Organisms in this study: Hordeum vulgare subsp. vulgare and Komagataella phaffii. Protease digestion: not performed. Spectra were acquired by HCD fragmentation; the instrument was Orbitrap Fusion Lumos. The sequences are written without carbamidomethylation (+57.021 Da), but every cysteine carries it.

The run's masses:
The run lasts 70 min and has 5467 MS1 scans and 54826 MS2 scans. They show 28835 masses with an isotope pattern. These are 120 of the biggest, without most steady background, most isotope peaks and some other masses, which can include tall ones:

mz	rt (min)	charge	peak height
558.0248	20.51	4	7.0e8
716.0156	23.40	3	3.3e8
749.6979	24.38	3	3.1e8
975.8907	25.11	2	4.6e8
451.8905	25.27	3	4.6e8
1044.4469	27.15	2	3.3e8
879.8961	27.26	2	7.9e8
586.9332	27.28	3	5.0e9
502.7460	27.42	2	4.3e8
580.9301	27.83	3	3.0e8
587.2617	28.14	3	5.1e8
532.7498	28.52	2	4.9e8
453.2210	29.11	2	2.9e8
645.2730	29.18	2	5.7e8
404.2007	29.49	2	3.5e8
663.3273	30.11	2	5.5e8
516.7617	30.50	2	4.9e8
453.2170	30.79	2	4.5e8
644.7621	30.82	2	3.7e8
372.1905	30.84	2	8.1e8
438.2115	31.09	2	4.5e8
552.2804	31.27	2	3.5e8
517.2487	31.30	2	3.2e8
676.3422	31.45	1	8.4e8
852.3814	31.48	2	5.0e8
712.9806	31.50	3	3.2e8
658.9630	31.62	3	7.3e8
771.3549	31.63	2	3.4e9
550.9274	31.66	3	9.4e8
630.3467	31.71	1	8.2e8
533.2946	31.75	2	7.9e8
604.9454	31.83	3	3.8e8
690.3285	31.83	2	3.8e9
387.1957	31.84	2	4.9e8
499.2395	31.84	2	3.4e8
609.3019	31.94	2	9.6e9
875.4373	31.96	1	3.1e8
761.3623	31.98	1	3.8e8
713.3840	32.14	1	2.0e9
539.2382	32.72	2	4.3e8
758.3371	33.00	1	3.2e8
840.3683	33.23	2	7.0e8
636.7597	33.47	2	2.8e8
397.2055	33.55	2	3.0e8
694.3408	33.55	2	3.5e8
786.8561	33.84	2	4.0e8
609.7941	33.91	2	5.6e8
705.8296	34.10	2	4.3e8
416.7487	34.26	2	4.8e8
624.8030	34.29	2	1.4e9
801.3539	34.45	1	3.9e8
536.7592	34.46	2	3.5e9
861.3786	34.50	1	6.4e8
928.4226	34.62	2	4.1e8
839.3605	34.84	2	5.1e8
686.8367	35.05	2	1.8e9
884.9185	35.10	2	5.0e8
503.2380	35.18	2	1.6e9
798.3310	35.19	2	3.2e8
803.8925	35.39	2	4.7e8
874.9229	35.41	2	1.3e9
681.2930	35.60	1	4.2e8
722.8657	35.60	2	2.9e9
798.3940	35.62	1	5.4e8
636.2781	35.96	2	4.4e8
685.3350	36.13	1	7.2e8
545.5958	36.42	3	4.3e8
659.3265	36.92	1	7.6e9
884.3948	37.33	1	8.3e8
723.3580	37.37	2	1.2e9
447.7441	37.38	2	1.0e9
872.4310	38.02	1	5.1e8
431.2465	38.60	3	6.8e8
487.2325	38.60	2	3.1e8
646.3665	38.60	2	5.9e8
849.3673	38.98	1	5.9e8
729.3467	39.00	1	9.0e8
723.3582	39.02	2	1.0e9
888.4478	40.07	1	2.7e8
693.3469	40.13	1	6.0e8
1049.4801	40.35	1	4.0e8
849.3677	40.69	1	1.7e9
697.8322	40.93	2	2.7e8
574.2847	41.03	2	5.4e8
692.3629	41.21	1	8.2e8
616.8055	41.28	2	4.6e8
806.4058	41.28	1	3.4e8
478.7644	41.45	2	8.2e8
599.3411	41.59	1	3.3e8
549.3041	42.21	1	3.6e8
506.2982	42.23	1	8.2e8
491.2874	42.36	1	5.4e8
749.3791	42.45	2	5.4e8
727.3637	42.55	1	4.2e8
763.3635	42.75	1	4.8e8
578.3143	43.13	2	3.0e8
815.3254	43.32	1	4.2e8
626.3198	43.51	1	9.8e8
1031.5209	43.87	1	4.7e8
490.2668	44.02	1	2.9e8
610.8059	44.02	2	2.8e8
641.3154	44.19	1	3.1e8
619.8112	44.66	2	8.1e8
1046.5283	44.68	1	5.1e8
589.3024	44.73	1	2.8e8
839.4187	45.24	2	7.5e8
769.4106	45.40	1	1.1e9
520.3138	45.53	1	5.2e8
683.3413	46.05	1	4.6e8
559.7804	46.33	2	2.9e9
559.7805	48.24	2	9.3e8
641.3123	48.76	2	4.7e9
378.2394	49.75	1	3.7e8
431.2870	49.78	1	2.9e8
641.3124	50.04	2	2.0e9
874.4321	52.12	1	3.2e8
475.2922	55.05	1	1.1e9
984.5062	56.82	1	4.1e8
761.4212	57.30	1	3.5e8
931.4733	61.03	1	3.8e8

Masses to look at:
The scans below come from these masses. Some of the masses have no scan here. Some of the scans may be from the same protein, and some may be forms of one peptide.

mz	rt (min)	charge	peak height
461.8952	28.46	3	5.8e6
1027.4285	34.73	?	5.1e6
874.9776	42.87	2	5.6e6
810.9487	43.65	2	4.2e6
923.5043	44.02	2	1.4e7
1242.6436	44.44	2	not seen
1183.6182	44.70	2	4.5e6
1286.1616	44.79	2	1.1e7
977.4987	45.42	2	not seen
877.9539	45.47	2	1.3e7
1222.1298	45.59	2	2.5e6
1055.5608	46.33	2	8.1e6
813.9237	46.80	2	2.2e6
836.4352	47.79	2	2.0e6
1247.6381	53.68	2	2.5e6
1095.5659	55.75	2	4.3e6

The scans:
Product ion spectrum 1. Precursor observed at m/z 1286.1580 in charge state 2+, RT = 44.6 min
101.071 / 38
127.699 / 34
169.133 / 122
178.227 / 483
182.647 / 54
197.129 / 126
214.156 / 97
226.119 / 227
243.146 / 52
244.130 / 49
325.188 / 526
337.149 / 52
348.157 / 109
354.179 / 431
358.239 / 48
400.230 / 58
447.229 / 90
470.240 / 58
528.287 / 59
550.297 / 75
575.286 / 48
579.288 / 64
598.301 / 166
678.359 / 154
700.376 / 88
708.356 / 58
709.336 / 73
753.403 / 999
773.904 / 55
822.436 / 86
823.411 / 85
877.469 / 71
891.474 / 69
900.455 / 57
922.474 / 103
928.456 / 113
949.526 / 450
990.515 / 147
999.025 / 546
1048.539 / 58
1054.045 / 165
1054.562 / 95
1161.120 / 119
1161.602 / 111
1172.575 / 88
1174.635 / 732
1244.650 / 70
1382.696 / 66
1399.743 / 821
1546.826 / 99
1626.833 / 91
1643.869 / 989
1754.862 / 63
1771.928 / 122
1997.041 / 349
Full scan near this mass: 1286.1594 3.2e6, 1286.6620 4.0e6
Candidate: SYPVQPQQPFPQPQPVPQQRPQ (prob. 0.99)
Marked peaks: y2 +PQ = 244.130, y3 +R = 400.230, y4 +Q = 528.287, y6 +PQ = 753.403, y8 +PV = 949.526, y10 +PQ = 1174.635, y12 +PQ = 1399.743, y12++ = 700.376, y13 +F = 1546.826, y13++ = 773.904, y14 +P = 1643.869, y14++ = 822.436, y15 +Q = 1771.928, y17 +PQ = 1997.041, y17++ = 999.025, y20++ +PVQ = 1161.120, b3 +SYP = 348.157, b4 +V = 447.229, b5 +Q = 575.286, b8 +PQQ = 928.456, b10 +PF = 1172.575, y2-H2O = 226.119, y14-NH3 = 1626.833, y17-NH3++ = 990.515, a8 = 900.455, PV-CO internal = 169.133, PV internal = 197.129, PVQ internal = 325.188, QPQ internal = 354.179, QPFP internal = 470.240, PVQPQ internal = 550.297, PQQPF internal = 598.301, PVQPQQ internal = 678.359, imm Q = 101.071

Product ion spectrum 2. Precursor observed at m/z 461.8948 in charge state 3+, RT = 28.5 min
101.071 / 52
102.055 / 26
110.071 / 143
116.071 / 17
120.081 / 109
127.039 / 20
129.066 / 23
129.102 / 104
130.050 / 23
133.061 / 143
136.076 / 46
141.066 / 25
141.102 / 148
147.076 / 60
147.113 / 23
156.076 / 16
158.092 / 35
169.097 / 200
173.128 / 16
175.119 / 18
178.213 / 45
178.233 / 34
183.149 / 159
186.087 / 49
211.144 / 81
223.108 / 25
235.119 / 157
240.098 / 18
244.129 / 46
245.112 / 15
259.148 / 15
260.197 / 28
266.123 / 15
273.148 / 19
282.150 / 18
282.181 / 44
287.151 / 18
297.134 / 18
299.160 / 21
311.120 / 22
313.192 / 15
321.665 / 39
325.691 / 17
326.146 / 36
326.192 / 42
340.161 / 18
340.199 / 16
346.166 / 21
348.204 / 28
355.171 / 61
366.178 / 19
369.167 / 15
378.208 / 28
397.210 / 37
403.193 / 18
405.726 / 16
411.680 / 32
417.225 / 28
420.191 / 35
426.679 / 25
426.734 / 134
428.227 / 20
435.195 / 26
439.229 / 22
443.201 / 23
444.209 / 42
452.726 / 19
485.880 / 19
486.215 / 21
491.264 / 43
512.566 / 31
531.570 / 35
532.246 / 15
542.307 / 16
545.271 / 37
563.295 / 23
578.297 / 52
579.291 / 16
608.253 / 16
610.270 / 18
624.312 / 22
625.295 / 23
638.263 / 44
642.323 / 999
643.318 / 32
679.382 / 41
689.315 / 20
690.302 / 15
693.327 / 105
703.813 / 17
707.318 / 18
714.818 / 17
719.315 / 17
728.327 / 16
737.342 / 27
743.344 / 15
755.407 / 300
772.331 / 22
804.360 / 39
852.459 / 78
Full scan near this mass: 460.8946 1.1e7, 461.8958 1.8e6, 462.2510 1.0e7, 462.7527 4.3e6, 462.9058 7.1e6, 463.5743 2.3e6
Candidate: unassigned

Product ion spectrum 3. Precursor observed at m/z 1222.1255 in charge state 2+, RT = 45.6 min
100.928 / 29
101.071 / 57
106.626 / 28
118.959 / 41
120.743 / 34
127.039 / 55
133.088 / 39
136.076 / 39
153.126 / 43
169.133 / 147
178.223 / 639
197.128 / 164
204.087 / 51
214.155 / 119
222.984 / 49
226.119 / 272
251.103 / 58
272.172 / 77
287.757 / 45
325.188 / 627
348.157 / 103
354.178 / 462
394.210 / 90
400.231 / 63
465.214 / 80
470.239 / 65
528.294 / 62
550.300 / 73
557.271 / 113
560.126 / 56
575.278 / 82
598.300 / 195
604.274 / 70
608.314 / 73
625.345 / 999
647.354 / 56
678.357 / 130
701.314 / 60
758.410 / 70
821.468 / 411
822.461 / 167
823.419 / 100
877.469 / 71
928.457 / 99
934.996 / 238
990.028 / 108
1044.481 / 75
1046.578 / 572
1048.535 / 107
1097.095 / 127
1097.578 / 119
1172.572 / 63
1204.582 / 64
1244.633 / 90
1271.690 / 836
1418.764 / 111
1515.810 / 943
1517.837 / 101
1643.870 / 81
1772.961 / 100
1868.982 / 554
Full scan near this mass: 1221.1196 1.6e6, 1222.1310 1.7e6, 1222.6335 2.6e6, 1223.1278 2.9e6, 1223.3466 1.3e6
Compared with scan 1, the neutral mass is about 128.06 Da lighter. Recurring here: scan 1's b3, b5, b8 and b10. Shifted by that mass: that scan's y3 to 272.172 (y2 here), y4 to 400.231 (y3 here), y6 to 625.345 (y5 here), y8 to 821.468 (y7 here), y10 to 1046.578 (y9 here).
Candidate: SYPVQPQQPFPQPQPVPQQRP (prob. 0.90)
Marked peaks: y2 +RP = 272.172, y3 +Q = 400.231, y4 +Q = 528.294, y5 +P = 625.345, y7 +PV = 821.468, y9 +PQ = 1046.578, y11 +PQ = 1271.690, y12 +F = 1418.764, y13 +P = 1515.810, y13++ = 758.410, y14 +Q = 1643.870, y16 +PQ = 1868.982, y16++ = 934.996, y19++ +PVQ = 1097.095, b2 +SY = 251.103, b3 +P = 348.157, b5 +VQ = 575.278, b8 +PQQ = 928.457, b10 +PF = 1172.572, y5-NH3 = 608.314, b5-H2O = 557.271, PV-CO internal = 169.133, PV internal = 197.128, QP internal = 226.119, PVQ internal = 325.188, QPQ internal = 354.178, QPFP internal = 470.239, PVQPQ internal = 550.300, PQQPF internal = 598.300, PQPQPV internal = 647.354, PVQPQQ internal = 678.357, imm Q = 101.071, imm Y = 136.076

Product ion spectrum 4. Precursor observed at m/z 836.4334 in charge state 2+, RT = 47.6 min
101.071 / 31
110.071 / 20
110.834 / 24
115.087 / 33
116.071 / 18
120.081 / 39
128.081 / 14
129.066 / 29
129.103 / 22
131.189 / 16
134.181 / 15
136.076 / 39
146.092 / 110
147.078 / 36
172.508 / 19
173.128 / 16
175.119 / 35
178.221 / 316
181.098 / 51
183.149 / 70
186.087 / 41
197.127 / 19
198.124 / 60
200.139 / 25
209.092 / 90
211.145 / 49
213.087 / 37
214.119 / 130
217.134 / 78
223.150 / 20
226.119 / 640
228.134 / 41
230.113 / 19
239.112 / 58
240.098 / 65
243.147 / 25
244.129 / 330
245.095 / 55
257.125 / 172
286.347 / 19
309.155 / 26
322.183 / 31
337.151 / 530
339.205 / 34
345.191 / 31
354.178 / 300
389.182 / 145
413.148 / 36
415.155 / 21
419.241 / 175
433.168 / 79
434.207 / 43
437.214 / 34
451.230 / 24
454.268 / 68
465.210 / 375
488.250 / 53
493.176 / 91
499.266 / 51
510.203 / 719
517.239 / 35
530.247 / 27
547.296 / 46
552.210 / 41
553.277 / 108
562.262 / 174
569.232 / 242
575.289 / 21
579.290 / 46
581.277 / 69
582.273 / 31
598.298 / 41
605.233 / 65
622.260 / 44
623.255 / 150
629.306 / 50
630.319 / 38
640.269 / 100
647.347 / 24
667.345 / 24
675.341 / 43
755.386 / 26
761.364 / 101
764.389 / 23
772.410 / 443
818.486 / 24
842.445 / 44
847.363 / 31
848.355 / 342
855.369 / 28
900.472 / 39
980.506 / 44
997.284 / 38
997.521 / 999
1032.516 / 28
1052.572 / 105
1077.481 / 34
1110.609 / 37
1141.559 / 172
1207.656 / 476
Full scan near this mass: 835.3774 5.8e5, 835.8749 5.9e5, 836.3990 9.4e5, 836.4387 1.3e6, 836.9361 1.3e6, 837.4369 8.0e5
Candidate: [-17.0265]-QPQQPLPQPQQPFR (prob. 0.99)
Marked peaks: y1 +R = 175.119, y2 +F = 322.183, y3 +P = 419.241, y4 +Q = 547.296, y8++ = 499.266, y9 +L = 1110.609, y10 +P = 1207.656, b2 +[-17.0265]-QP = 209.092, b3 +Q = 337.151, b4 +Q = 465.210, b5 +P = 562.262, b6 +L = 675.341, b7 +P = 772.410, b9 +QP = 997.521, y8-NH3 = 980.506, a2 = 181.098, a3 = 309.155, a4 = 437.214, QPL internal = 339.205, PQQ internal = 354.178, PQQP internal = 451.230, PQPQQ internal = 579.290, PQQPF internal = 598.298, imm Q = 101.071, imm F = 120.081

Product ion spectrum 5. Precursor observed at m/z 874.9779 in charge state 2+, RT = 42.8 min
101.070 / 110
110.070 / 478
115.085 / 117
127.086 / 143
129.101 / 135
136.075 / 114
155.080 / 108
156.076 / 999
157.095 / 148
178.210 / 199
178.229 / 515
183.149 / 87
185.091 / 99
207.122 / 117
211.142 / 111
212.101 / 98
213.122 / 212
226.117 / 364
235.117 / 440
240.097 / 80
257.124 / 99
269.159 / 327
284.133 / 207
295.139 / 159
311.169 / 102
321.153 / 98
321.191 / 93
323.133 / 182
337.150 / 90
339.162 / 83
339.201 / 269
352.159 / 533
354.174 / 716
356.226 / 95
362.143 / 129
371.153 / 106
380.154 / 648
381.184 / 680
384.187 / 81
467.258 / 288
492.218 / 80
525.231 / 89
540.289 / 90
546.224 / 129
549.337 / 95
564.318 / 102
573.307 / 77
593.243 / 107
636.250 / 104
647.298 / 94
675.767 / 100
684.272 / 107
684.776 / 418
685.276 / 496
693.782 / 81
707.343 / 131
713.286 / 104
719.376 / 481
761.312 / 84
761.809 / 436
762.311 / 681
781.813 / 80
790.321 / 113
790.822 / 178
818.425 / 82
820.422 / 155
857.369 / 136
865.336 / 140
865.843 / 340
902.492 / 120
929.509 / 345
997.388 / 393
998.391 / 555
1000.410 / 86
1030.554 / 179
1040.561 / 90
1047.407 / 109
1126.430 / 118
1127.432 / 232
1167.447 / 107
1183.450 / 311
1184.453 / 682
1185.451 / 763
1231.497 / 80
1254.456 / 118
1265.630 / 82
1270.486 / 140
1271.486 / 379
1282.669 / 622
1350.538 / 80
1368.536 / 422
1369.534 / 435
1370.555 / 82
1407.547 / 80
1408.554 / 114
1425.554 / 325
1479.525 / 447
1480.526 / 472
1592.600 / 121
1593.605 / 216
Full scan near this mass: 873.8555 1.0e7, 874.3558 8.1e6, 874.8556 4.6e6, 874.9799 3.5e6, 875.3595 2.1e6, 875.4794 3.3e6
Candidate: IPQQPQQPLPLQPHQ (prob. 0.99)
Marked peaks: y2 +HQ = 284.133, y3 +P = 381.184, y6 +PLQ = 719.376, y8 +PL = 929.509, y11 +PQQ = 1282.669, y14++ +PQQ = 818.425, b2 +IP = 211.142, b3 +Q = 339.201, b4 +Q = 467.258, b5 +P = 564.318, b7 +QQ = 820.422, b9 +PL = 1030.554, y4-NH3 = 492.218, b3-H2O = 321.191, a2 = 183.149, imm Q = 101.070, imm H = 110.070

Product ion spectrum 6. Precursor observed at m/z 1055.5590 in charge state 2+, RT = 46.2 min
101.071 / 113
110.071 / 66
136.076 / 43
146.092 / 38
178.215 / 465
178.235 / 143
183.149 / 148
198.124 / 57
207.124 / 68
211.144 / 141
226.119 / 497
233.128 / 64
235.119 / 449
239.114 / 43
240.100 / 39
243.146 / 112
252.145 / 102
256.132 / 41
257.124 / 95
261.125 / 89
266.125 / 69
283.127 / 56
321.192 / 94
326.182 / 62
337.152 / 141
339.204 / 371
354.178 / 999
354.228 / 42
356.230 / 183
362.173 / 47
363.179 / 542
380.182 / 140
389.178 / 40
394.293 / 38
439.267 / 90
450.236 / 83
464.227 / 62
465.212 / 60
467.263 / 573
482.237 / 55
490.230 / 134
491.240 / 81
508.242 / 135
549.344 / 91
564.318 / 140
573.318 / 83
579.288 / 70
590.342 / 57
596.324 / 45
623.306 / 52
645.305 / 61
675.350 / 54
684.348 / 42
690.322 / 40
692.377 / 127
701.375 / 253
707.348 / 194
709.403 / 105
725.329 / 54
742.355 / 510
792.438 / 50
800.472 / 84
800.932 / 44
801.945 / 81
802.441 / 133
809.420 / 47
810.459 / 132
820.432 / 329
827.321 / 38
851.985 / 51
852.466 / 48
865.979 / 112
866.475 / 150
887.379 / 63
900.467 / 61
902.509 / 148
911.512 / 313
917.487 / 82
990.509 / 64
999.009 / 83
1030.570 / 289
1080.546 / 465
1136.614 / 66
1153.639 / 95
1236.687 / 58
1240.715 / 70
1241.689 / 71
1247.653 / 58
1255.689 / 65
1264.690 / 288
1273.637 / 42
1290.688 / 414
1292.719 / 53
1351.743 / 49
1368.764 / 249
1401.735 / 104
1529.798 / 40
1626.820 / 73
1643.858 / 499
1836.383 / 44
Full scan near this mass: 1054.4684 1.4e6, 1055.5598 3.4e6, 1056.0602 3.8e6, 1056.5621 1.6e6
Compared with scan 5, the neutral mass is about 361.16 Da heavier. The peaks in common include that scan's b2, b3, b4, b5, b7 and b9. Shifted by that mass: scan 5's y2 to 645.305 (y5 here), y3 to 742.355 (y6 here), y6 to 1080.546 (y9 here), y8 to 1290.688 (y11 here), y11 to 1643.858 (y14 here).
Candidate: IPQQPQQPLPLQPHQPYT (prob. 0.99)
Marked peaks: y2 +YT = 283.127, y3 +P = 380.182, y4 +Q = 508.242, y5 +H = 645.305, y6 +P = 742.355, y9 +PLQ = 1080.546, y11 +PL = 1290.688, y14 +PQQ = 1643.858, y17++ +PQQ = 999.009, b2 +IP = 211.144, b3 +Q = 339.204, b4 +Q = 467.263, b5 +P = 564.318, b6 +Q = 692.377, b7 +Q = 820.432, b8 +P = 917.487, b9 +L = 1030.570, b11 +PL = 1240.715, b12 +Q = 1368.764, b14++ +PH = 801.945, b15++ +Q = 865.979, y3-H2O = 362.173, y4-H2O = 490.230, y6-NH3 = 725.329, y12-NH3 = 1401.735, y14-NH3 = 1626.820, y17-NH3++ = 990.509, b3-H2O = 321.192, b4-NH3 = 450.236, b6-NH3 = 675.350, b8-NH3 = 900.467, b12-NH3 = 1351.743, a2 = 183.149, a4 = 439.267, a7 = 792.438, PQ-CO internal = 198.124, PH-CO internal = 207.124, PQ internal = 226.119, PY-CO internal = 233.128, PH internal = 235.119, QQ internal = 257.124, PY internal = 261.125, HQ internal = 266.125, PQQ internal = 354.178, QPH internal = 363.179, QQPQ internal = 482.237, QPHQ internal = 491.240, PLPLQ internal = 549.344, PLQPH internal = 573.318, PQQPQ internal = 579.288, PLQPHQ internal = 701.375, PQQPQQ internal = 707.348, imm Q = 101.071, imm H = 110.071, imm Y = 136.076, b14++ isotope = 802.441, b15++ isotope = 866.475

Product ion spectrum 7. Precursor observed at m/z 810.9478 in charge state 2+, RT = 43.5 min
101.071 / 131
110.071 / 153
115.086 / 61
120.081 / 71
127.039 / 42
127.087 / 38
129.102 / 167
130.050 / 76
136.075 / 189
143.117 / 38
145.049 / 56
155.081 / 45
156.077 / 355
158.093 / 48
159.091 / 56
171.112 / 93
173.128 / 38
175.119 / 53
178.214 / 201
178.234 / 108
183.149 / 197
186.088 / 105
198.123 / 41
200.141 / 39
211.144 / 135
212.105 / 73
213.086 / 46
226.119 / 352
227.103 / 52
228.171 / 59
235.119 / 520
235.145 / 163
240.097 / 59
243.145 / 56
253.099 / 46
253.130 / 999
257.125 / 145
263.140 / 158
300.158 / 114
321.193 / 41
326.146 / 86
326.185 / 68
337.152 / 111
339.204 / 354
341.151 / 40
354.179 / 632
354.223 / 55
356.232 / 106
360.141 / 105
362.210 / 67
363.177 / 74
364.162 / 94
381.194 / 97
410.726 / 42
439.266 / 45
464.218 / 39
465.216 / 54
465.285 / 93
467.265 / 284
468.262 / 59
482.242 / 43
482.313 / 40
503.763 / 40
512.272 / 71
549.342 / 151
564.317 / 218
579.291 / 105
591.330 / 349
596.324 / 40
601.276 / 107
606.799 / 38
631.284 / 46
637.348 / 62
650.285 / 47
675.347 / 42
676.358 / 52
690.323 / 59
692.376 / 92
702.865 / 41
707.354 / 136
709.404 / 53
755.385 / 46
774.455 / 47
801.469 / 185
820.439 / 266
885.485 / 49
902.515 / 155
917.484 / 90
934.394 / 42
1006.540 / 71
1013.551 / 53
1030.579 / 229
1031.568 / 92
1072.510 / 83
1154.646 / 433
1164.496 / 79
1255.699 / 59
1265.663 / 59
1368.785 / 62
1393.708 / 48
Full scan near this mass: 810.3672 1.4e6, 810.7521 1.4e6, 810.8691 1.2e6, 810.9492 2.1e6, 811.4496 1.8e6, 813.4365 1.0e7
Relative to scan 5, this peptide measures about 128.06 Da lighter. Recurring here: scan 5's b2, b3, b4, b5 and b7. Moved by the same mass: that scan's y2 to 156.077 (y1 here), y3 to 253.130 (y2 here), y6 to 591.330 (y5 here).
Candidate: IPQQPQQPLPLQPH (prob. 0.98)
Marked peaks: y1 +H = 156.077, y2 +P = 253.130, y3 +Q = 381.194, y5 +PL = 591.330, y7 +PL = 801.469, y10 +PQQ = 1154.646, b2 +IP = 211.144, b3 +Q = 339.204, b4 +Q = 467.265, b5 +P = 564.317, b6 +Q = 692.376, b7 +Q = 820.439, b8 +P = 917.484, b9 +L = 1030.579, b12 +PLQ = 1368.785, y2-H2O = 235.119, y3-H2O = 363.177, y3-NH3 = 364.162, y11-NH3 = 1265.663, y12-NH3 = 1393.708, b3-H2O = 321.193, b6-NH3 = 675.347, b9-NH3 = 1013.551, a2 = 183.149, PQ-CO internal = 198.123, PQ internal = 226.119, QQ internal = 257.125, PQQ internal = 354.179, QQPQ internal = 482.242, PLPLQ internal = 549.342, PQQPQ internal = 579.291, PQQPQQ internal = 707.354, imm Q = 101.071, imm H = 110.071

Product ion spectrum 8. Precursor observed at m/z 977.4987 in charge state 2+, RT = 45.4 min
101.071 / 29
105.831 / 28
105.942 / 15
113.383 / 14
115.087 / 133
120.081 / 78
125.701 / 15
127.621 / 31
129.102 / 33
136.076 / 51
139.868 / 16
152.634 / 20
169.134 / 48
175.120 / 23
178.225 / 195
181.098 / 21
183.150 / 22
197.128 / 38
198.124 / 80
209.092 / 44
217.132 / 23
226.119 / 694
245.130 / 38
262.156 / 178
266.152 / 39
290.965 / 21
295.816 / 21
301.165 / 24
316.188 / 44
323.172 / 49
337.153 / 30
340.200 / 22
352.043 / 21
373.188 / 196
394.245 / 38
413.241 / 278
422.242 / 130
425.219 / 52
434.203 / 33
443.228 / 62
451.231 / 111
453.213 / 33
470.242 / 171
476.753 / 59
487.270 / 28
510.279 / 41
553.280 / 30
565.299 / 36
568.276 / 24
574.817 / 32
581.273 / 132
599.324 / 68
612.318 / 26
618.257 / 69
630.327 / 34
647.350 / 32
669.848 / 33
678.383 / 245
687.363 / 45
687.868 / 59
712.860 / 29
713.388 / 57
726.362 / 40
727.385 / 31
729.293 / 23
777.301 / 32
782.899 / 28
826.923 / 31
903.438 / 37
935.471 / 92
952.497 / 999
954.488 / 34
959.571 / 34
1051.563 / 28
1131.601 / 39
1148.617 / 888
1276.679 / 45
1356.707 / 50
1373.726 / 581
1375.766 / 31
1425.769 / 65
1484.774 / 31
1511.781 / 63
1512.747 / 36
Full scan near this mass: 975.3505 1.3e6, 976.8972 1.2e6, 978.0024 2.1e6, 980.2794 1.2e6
Candidate: [-17.0265]-QPFPQPQPVPQQRPQQA (prob. 0.99)
Marked peaks: y4 = 443.228, y5 +R = 599.324, y6 +Q = 727.385, y8 +PQ = 952.497, y8++ = 476.753, y9 +V = 1051.563, y10 +P = 1148.617, y10++ = 574.817, y11 +Q = 1276.679, y12 +P = 1373.726, y12++ = 687.363, b2 +[-17.0265]-QP = 209.092, b4 +FP = 453.213, b5 +Q = 581.273, b8 +PQP = 903.438, b13 = 1511.781, y4-H2O = 425.219, y8-NH3 = 935.471, y10-NH3 = 1131.601, y11-NH3++ = 630.327, y12-NH3 = 1356.707, y13-NH3 = 1484.774, a2 = 181.098, a5 = 553.280, PV-CO internal = 169.134, PV internal = 197.128, PQ-CO internal = 198.124, PF-CO internal = 217.132, PQ internal = 226.119, PF internal = 245.130, PQP internal = 323.172, FPQ internal = 373.188, PQPV internal = 422.242, PQPQ internal = 451.231, PFPQ internal = 470.242, PQQR internal = 510.279, PQPQPV internal = 647.350, imm Q = 101.071, imm F = 120.081, y12++ isotope = 687.868

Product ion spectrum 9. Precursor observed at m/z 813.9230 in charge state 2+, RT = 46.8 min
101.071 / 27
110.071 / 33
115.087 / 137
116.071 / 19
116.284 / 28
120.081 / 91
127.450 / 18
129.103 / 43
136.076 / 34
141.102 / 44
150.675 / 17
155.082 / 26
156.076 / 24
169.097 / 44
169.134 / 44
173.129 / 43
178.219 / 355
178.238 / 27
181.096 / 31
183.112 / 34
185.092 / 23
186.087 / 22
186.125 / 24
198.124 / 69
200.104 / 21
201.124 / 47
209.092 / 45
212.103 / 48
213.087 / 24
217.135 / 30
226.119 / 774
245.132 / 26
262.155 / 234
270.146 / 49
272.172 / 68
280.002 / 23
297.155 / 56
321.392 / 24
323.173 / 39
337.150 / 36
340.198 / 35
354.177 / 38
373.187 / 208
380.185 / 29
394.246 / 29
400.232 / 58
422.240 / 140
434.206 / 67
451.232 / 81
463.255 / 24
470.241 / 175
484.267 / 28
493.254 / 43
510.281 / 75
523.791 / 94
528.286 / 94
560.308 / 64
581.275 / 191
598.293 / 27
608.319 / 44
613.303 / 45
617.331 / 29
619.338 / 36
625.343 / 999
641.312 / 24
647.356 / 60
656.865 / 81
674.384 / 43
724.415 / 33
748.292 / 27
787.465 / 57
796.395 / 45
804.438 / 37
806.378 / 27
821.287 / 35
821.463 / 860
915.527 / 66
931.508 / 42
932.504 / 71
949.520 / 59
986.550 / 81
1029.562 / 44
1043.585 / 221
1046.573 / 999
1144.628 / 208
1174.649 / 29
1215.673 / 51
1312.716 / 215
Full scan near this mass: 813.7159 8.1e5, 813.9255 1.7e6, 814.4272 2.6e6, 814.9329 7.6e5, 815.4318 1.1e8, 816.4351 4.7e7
Relative to scan 8, this peptide measures about 327.15 Da lighter. Recurring here: that scan's b2 and b5. Shifted by that mass: that scan's y5 to 272.172 (y2 here), y6 to 400.232 (y3 here), y8 to 625.343 (y5 here), y9 to 724.415 (y6 here), y10 to 821.463 (y7 here).
Candidate: [-17.0265]-QPFPQPQPVPQQRP (prob. 0.99)
Marked peaks: y1 +P = 116.071, y2 +R = 272.172, y3 +Q = 400.232, y4 +Q = 528.286, y5 +P = 625.343, y6 +V = 724.415, y7 +P = 821.463, y8 +Q = 949.520, y9 +P = 1046.573, y9++ = 523.791, b2 +[-17.0265]-QP = 209.092, b5 +FPQ = 581.275, b7 +PQ = 806.378, y4-H2O = 510.281, y5-NH3 = 608.319, y7-NH3 = 804.438, y8-NH3 = 932.504, a2 = 181.096, PQ-CO internal = 198.124, PQ internal = 226.119, PQP internal = 323.173, QPQ internal = 354.177, FPQ internal = 373.187, PQPV internal = 422.240, PQPQ internal = 451.232, PFPQ internal = 470.241, PQPQPV internal = 647.356, imm Q = 101.071, imm F = 120.081

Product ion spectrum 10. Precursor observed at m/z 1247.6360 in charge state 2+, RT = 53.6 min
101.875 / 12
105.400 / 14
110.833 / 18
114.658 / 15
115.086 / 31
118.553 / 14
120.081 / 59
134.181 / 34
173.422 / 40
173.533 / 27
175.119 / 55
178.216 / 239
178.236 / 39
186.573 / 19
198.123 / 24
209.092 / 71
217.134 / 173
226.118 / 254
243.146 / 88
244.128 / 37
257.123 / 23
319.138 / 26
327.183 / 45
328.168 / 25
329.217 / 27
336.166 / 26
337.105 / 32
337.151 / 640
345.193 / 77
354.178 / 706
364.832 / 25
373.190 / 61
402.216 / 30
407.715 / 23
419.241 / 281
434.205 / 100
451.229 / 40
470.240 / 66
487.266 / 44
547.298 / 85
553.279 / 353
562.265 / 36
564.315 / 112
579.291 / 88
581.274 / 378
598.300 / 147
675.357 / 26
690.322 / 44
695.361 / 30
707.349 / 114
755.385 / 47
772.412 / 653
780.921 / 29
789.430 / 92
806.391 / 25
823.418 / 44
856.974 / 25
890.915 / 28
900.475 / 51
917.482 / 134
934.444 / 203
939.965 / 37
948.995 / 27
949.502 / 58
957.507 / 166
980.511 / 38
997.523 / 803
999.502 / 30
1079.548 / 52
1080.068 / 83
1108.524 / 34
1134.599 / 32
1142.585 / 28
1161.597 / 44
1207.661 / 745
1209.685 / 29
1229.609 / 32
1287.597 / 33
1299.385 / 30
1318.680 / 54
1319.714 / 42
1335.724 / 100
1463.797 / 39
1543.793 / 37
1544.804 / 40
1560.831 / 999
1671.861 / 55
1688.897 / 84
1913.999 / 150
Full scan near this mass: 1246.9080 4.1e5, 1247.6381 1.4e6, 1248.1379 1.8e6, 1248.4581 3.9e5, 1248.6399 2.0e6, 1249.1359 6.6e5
Compared with scan 4, the neutral mass is about 822.41 Da heavier. Recurring here: scan 4's b2, b3, y1, y3, y4 and y10.
Candidate: [-17.0265]-QPQPFPQQPQQPLPQPQQPFR (prob. 0.99)
Marked peaks: y1 +R = 175.119, y3 +PF = 419.241, y4 +Q = 547.298, y5 +Q = 675.357, y6 +P = 772.412, y7 +Q = 900.475, y8 +P = 997.523, y10 +PL = 1207.661, y11 +Q = 1335.724, y12 +Q = 1463.797, y13 +P = 1560.831, y13++ = 780.921, y14 +Q = 1688.897, y16 +PQ = 1913.999, y16++ = 957.507, b2 +[-17.0265]-QP = 209.092, b3 +Q = 337.151, b4 +P = 434.205, b5 +F = 581.274, b7 +PQ = 806.391, b8 +Q = 934.444, y3-NH3 = 402.216, y6-NH3 = 755.385, y11-NH3 = 1318.680, y13-NH3 = 1543.793, y14-NH3 = 1671.861, y16-NH3++ = 948.995, b3-H2O = 319.138, a5 = 553.279, PQ-CO internal = 198.123, PQ internal = 226.118, QQ internal = 257.123, PQQ internal = 354.178, QPF internal = 373.190, PQQP internal = 451.229, PQPF internal = 470.240, PQQPL internal = 564.315, PQQPQ internal = 579.291, PFPQQ internal = 598.300, PQQPQQ internal = 707.349, imm F = 120.081, y16-NH3++ isotope = 949.502, y13-NH3 isotope = 1544.804

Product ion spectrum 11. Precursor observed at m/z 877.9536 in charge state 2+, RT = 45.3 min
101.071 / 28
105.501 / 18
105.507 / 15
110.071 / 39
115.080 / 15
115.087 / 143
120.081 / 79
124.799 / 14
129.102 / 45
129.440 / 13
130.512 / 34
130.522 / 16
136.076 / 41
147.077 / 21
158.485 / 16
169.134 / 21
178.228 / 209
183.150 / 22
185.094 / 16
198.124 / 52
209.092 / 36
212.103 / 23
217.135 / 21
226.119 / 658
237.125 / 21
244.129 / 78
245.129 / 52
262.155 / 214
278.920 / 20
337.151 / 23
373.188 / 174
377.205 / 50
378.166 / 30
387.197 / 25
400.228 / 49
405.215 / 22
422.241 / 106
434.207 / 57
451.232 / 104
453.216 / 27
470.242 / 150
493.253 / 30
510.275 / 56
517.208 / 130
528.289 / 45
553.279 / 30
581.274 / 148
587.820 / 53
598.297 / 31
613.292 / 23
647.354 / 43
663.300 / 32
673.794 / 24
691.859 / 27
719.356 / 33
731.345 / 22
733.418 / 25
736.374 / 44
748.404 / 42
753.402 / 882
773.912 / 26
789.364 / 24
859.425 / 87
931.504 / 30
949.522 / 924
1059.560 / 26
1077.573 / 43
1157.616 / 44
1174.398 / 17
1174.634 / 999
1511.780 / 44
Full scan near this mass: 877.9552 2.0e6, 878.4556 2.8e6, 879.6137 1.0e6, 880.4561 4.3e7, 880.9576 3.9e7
Relative to scan 9, this peptide measures about 128.06 Da heavier. Shared peaks include scan 9's b2 and b5. Shifted by that mass: scan 9's y1 to 244.129 (y2 here), y2 to 400.228 (y3 here), y3 to 528.289 (y4 here), y5 to 753.402 (y6 here), y7 to 949.522 (y8 here).
Candidate: [-17.0265]-QPFPQPQPVPQQRPQ (prob. 0.99)
Marked peaks: y1 +Q = 147.077, y2 +P = 244.129, y3 +R = 400.228, y4 +Q = 528.289, y6 +PQ = 753.402, y8 +PV = 949.522, y9 +Q = 1077.573, y10 +P = 1174.634, y10++ = 587.820, y13++ +FPQ = 773.912, b2 +[-17.0265]-QP = 209.092, b4 +FP = 453.216, b5 +Q = 581.274, b13 = 1511.780, y2-H2O = 226.119, y6-NH3 = 736.374, y10-NH3 = 1157.616, y12-NH3++ = 691.859, b7-NH3 = 789.364, a5 = 553.279, PF-CO internal = 217.135, PF internal = 245.129, FPQ internal = 373.188, PQPV internal = 422.241, PQPQ internal = 451.232, PFPQ internal = 470.242, PQPQPV internal = 647.354, imm Q = 101.071, imm F = 120.081

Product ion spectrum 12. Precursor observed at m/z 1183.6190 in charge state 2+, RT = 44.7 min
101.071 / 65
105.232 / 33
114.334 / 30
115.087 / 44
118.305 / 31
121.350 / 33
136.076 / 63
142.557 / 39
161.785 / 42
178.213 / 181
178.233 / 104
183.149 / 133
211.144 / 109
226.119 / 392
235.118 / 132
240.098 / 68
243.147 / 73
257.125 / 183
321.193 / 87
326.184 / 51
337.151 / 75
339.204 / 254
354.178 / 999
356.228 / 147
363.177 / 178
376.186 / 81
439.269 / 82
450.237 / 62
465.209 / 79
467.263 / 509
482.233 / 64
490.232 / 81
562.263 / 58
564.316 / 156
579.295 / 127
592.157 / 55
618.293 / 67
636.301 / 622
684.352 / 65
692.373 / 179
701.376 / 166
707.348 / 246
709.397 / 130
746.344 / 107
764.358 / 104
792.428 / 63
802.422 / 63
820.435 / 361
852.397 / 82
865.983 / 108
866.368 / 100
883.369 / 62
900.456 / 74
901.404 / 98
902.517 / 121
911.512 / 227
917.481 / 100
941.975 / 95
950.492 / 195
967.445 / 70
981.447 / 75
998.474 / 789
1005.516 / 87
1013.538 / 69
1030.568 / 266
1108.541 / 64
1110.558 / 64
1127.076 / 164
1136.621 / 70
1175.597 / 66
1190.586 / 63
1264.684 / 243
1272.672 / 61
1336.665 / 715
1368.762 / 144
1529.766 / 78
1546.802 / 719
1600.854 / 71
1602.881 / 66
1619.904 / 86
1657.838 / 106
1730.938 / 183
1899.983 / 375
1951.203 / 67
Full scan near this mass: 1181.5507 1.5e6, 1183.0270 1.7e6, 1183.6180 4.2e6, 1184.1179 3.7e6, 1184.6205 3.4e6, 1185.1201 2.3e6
Relative to scan 6, this peptide measures about 256.12 Da heavier. The peaks in common include scan 6's b4, b5, b6, b7, b8, b9, b12 and b15++. Shifted by that mass: that scan's y3 to 636.301 (y5 here), y4 to 764.358 (y6 here), y6 to 998.474 (y8 here), y9 to 1336.665 (y11 here), y11 to 1546.802 (y13 here).
Candidate: IPQQPQQPLPLQPHQPYTQQ (prob. 0.99)
Marked peaks: y3 +TQQ = 376.186, y5 +PY = 636.301, y6 +Q = 764.358, y8 +PH = 998.474, y11 +PLQ = 1336.665, y13 +PL = 1546.802, y16 +PQQ = 1899.983, y16++ = 950.492, y19++ +PQQ = 1127.076, b2 +IP = 211.144, b3 +Q = 339.204, b4 +Q = 467.263, b5 +P = 564.316, b6 +Q = 692.373, b7 +Q = 820.435, b8 +P = 917.481, b9 +L = 1030.568, b12 +PLQ = 1368.762, b14 +PH = 1602.881, b15 +Q = 1730.938, b15++ = 865.983, y2-H2O = 257.125, y5-H2O = 618.293, y6-H2O = 746.344, y8-NH3 = 981.447, y13-NH3 = 1529.766, y14-NH3 = 1657.838, y16-NH3++ = 941.975, y17-H2O++ = 1005.516, b3-H2O = 321.193, b4-NH3 = 450.237, b7-H2O = 802.422, b8-NH3 = 900.456, b9-NH3 = 1013.538, a2 = 183.149, a4 = 439.269, PQ internal = 226.119, PH internal = 235.118, PQQ internal = 354.178, QPH internal = 363.177, QQPQ internal = 482.233, QPYT internal = 490.232, PLQPHQ internal = 701.376, PQQPQQ internal = 707.348, imm Q = 101.071, imm Y = 136.076

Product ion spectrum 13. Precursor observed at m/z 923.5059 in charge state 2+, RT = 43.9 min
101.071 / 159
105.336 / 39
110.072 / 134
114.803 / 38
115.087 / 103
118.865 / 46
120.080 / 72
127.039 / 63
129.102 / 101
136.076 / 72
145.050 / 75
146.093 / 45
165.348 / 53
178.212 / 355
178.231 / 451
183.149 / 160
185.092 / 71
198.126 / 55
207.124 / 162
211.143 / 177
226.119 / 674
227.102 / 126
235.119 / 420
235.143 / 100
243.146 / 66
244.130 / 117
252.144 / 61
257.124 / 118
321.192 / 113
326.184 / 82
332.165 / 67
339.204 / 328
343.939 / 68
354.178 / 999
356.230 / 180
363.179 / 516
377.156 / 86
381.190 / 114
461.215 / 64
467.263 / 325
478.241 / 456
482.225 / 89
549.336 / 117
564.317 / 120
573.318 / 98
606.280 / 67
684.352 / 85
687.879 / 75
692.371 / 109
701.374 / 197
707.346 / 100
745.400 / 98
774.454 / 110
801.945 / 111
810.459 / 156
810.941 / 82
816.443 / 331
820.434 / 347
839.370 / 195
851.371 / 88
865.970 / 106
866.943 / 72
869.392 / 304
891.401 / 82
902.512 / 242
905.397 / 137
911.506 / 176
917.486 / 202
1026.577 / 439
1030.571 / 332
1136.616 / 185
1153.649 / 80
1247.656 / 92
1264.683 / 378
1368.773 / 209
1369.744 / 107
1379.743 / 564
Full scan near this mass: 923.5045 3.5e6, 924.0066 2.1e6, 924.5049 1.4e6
Against scan 5, this peptide measures about 97.06 Da heavier. Recurring here: that scan's b2, b3, b4, b5, b7 and b9. Moved by the same mass: that scan's y2 to 381.190 (y3 here), y3 to 478.241 (y4 here), y6 to 816.443 (y7 here), y8 to 1026.577 (y9 here), y11 to 1379.743 (y12 here).
Candidate: IPQQPQQPLPLQPHQP (prob. 0.98)
Marked peaks: y2 +QP = 244.130, y3 +H = 381.190, y4 +P = 478.241, y7 +PLQ = 816.443, y9 +PL = 1026.577, y12 +PQQ = 1379.743, b2 +IP = 211.143, b3 +Q = 339.204, b4 +Q = 467.263, b5 +P = 564.317, b6 +Q = 692.371, b7 +Q = 820.434, b8 +P = 917.486, b9 +L = 1030.571, b12 +PLQ = 1368.773, b14++ +PH = 801.945, b15++ +Q = 865.970, y2-H2O = 226.119, y2-NH3 = 227.102, y3-H2O = 363.179, y4-NH3 = 461.215, b3-H2O = 321.192, a2 = 183.149, PQQ internal = 354.178, PLQPH internal = 573.318, PLQPHQ internal = 701.374, PQQPQQ internal = 707.346, imm Q = 101.071, imm H = 110.072

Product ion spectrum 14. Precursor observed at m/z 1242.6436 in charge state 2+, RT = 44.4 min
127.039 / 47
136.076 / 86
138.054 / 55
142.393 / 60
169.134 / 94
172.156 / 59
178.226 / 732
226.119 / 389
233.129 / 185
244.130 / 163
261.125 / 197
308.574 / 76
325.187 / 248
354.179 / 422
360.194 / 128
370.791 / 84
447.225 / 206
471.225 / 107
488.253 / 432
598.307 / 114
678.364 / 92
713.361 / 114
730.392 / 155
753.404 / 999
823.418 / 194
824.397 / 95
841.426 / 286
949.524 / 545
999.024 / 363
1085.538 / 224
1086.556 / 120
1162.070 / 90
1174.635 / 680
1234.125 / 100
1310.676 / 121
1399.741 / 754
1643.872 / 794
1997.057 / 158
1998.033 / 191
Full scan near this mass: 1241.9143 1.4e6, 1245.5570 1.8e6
Relative to scan 1, the neutral mass is about 87.03 Da lighter. The peaks in common include scan 1's y2, y6, y8, y10, y12, y14, y17 and y17++. Moved by the same mass: that scan's b3 to 261.125 (b2 here), b4 to 360.194 (b3 here), b5 to 488.253 (b4 here), b8 to 841.426 (b7 here), b10 to 1085.538 (b9 here).
Candidate: YPVQPQQPFPQPQPVPQQRPQ (prob. 0.99)
Marked peaks: y2 +PQ = 244.130, y6 = 753.404, y8 +PV = 949.524, y10 +PQ = 1174.635, y12 +PQ = 1399.741, y14 +PF = 1643.872, y17 +PQQ = 1997.057, y17++ = 999.024, b2 +YP = 261.125, b3 +V = 360.194, b4 +Q = 488.253, b6 +PQ = 713.361, b7 +Q = 841.426, b9 +PF = 1085.538, y2-H2O = 226.119, b4-NH3 = 471.225, b7-H2O = 823.418, b7-NH3 = 824.397, a2 = 233.129, precursor-NH3++ = 1234.125, PVQ internal = 325.187, QPQ internal = 354.179, PVQPQQ internal = 678.364, imm Y = 136.076

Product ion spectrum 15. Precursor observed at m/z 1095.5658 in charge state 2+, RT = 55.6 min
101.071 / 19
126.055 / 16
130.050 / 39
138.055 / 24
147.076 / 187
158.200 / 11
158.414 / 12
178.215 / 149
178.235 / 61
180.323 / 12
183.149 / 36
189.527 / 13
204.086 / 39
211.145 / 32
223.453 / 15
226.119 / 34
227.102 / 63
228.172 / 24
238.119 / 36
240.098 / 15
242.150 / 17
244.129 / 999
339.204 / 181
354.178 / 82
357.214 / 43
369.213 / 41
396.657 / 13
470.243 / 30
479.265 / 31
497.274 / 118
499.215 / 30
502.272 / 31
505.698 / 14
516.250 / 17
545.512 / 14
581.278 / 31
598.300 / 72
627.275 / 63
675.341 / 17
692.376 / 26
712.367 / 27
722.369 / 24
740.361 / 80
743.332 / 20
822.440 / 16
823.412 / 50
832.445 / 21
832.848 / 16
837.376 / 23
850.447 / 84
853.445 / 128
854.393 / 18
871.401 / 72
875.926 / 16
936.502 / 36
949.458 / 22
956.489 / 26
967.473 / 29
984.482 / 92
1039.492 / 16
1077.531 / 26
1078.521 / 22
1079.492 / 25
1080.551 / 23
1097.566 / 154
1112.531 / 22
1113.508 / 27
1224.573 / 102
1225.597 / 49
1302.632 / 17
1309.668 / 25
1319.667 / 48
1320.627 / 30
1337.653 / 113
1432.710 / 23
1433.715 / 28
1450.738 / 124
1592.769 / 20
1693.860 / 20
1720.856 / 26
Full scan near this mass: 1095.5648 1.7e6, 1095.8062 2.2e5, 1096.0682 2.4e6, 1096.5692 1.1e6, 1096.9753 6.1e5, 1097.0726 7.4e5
Candidate: ASPLQPQQPFPQGSEQIIPQ (prob. 0.99)
Marked peaks: y1 +Q = 147.076, y2 +P = 244.129, y3 +I = 357.214, y15 = 1693.860, b4 = 369.213, b5 +Q = 497.274, b8 +PQQ = 850.447, b12 = 1319.667, b15 +GSE = 1592.769, b16 +Q = 1720.856, y1-NH3 = 130.050, y2-H2O = 226.119, y2-NH3 = 227.102, y3-H2O = 339.204, y8-H2O = 853.445, y13-H2O = 1450.738, b3-H2O = 238.119, b5-H2O = 479.265, b8-H2O = 832.445, b10-NH3 = 1077.531, b12-NH3 = 1302.632, PL-CO internal = 183.149, PL internal = 211.145, LQ internal = 242.150, QPQ internal = 354.178, QPFP internal = 470.243, PQGSE internal = 499.215, PQQPF internal = 598.300, PQGSEQ internal = 627.275, PLQPQQ internal = 692.376, imm Q = 101.071

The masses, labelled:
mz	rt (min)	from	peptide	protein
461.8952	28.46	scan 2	unassigned	-
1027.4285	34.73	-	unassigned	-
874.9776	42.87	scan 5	IPQQPQQPLPLQPHQ	C hordein (I6TEV8)
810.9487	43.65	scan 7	IPQQPQQPLPLQPH	C hordein (I6TEV8)
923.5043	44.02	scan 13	IPQQPQQPLPLQPHQP	C hordein (I6TEV8)
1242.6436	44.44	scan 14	YPVQPQQPFPQPQPVPQQRPQ	C hordein (I6TEV8)
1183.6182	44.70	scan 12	IPQQPQQPLPLQPHQPYTQQ	C hordein (I6TEV8)
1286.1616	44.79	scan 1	SYPVQPQQPFPQPQPVPQQRPQ	C hordein (I6TEV8)
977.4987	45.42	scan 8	[-17.0265]-QPFPQPQPVPQQRPQQA	C hordein (I6TEV8)
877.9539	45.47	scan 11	[-17.0265]-QPFPQPQPVPQQRPQ	C hordein (I6TEV8)
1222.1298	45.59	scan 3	SYPVQPQQPFPQPQPVPQQRP	C hordein (I6TEV8)
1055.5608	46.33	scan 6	IPQQPQQPLPLQPHQPYT	C hordein (I6TEV8)
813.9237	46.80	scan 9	[-17.0265]-QPFPQPQPVPQQRP	C hordein (I6TEV8)
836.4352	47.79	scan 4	[-17.0265]-QPQQPLPQPQQPFR	C hordein (I6TEV8)
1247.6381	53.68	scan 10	[-17.0265]-QPQPFPQQPQQPLPQPQQPFR	C hordein (I6TEV8)
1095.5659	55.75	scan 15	ASPLQPQQPFPQGSEQIIPQ	C hordein (I6TEV8)

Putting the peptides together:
- Scans 1, 3, 4, 5, 6, 7, 8, 9, 10, 11, 12, 13, 14 and 15: 14 peptides of C hordein (I6TEV8, Hordeum vulgare). These scans cover residues 202-244, 250-270 and 277-296 of its 302 residues.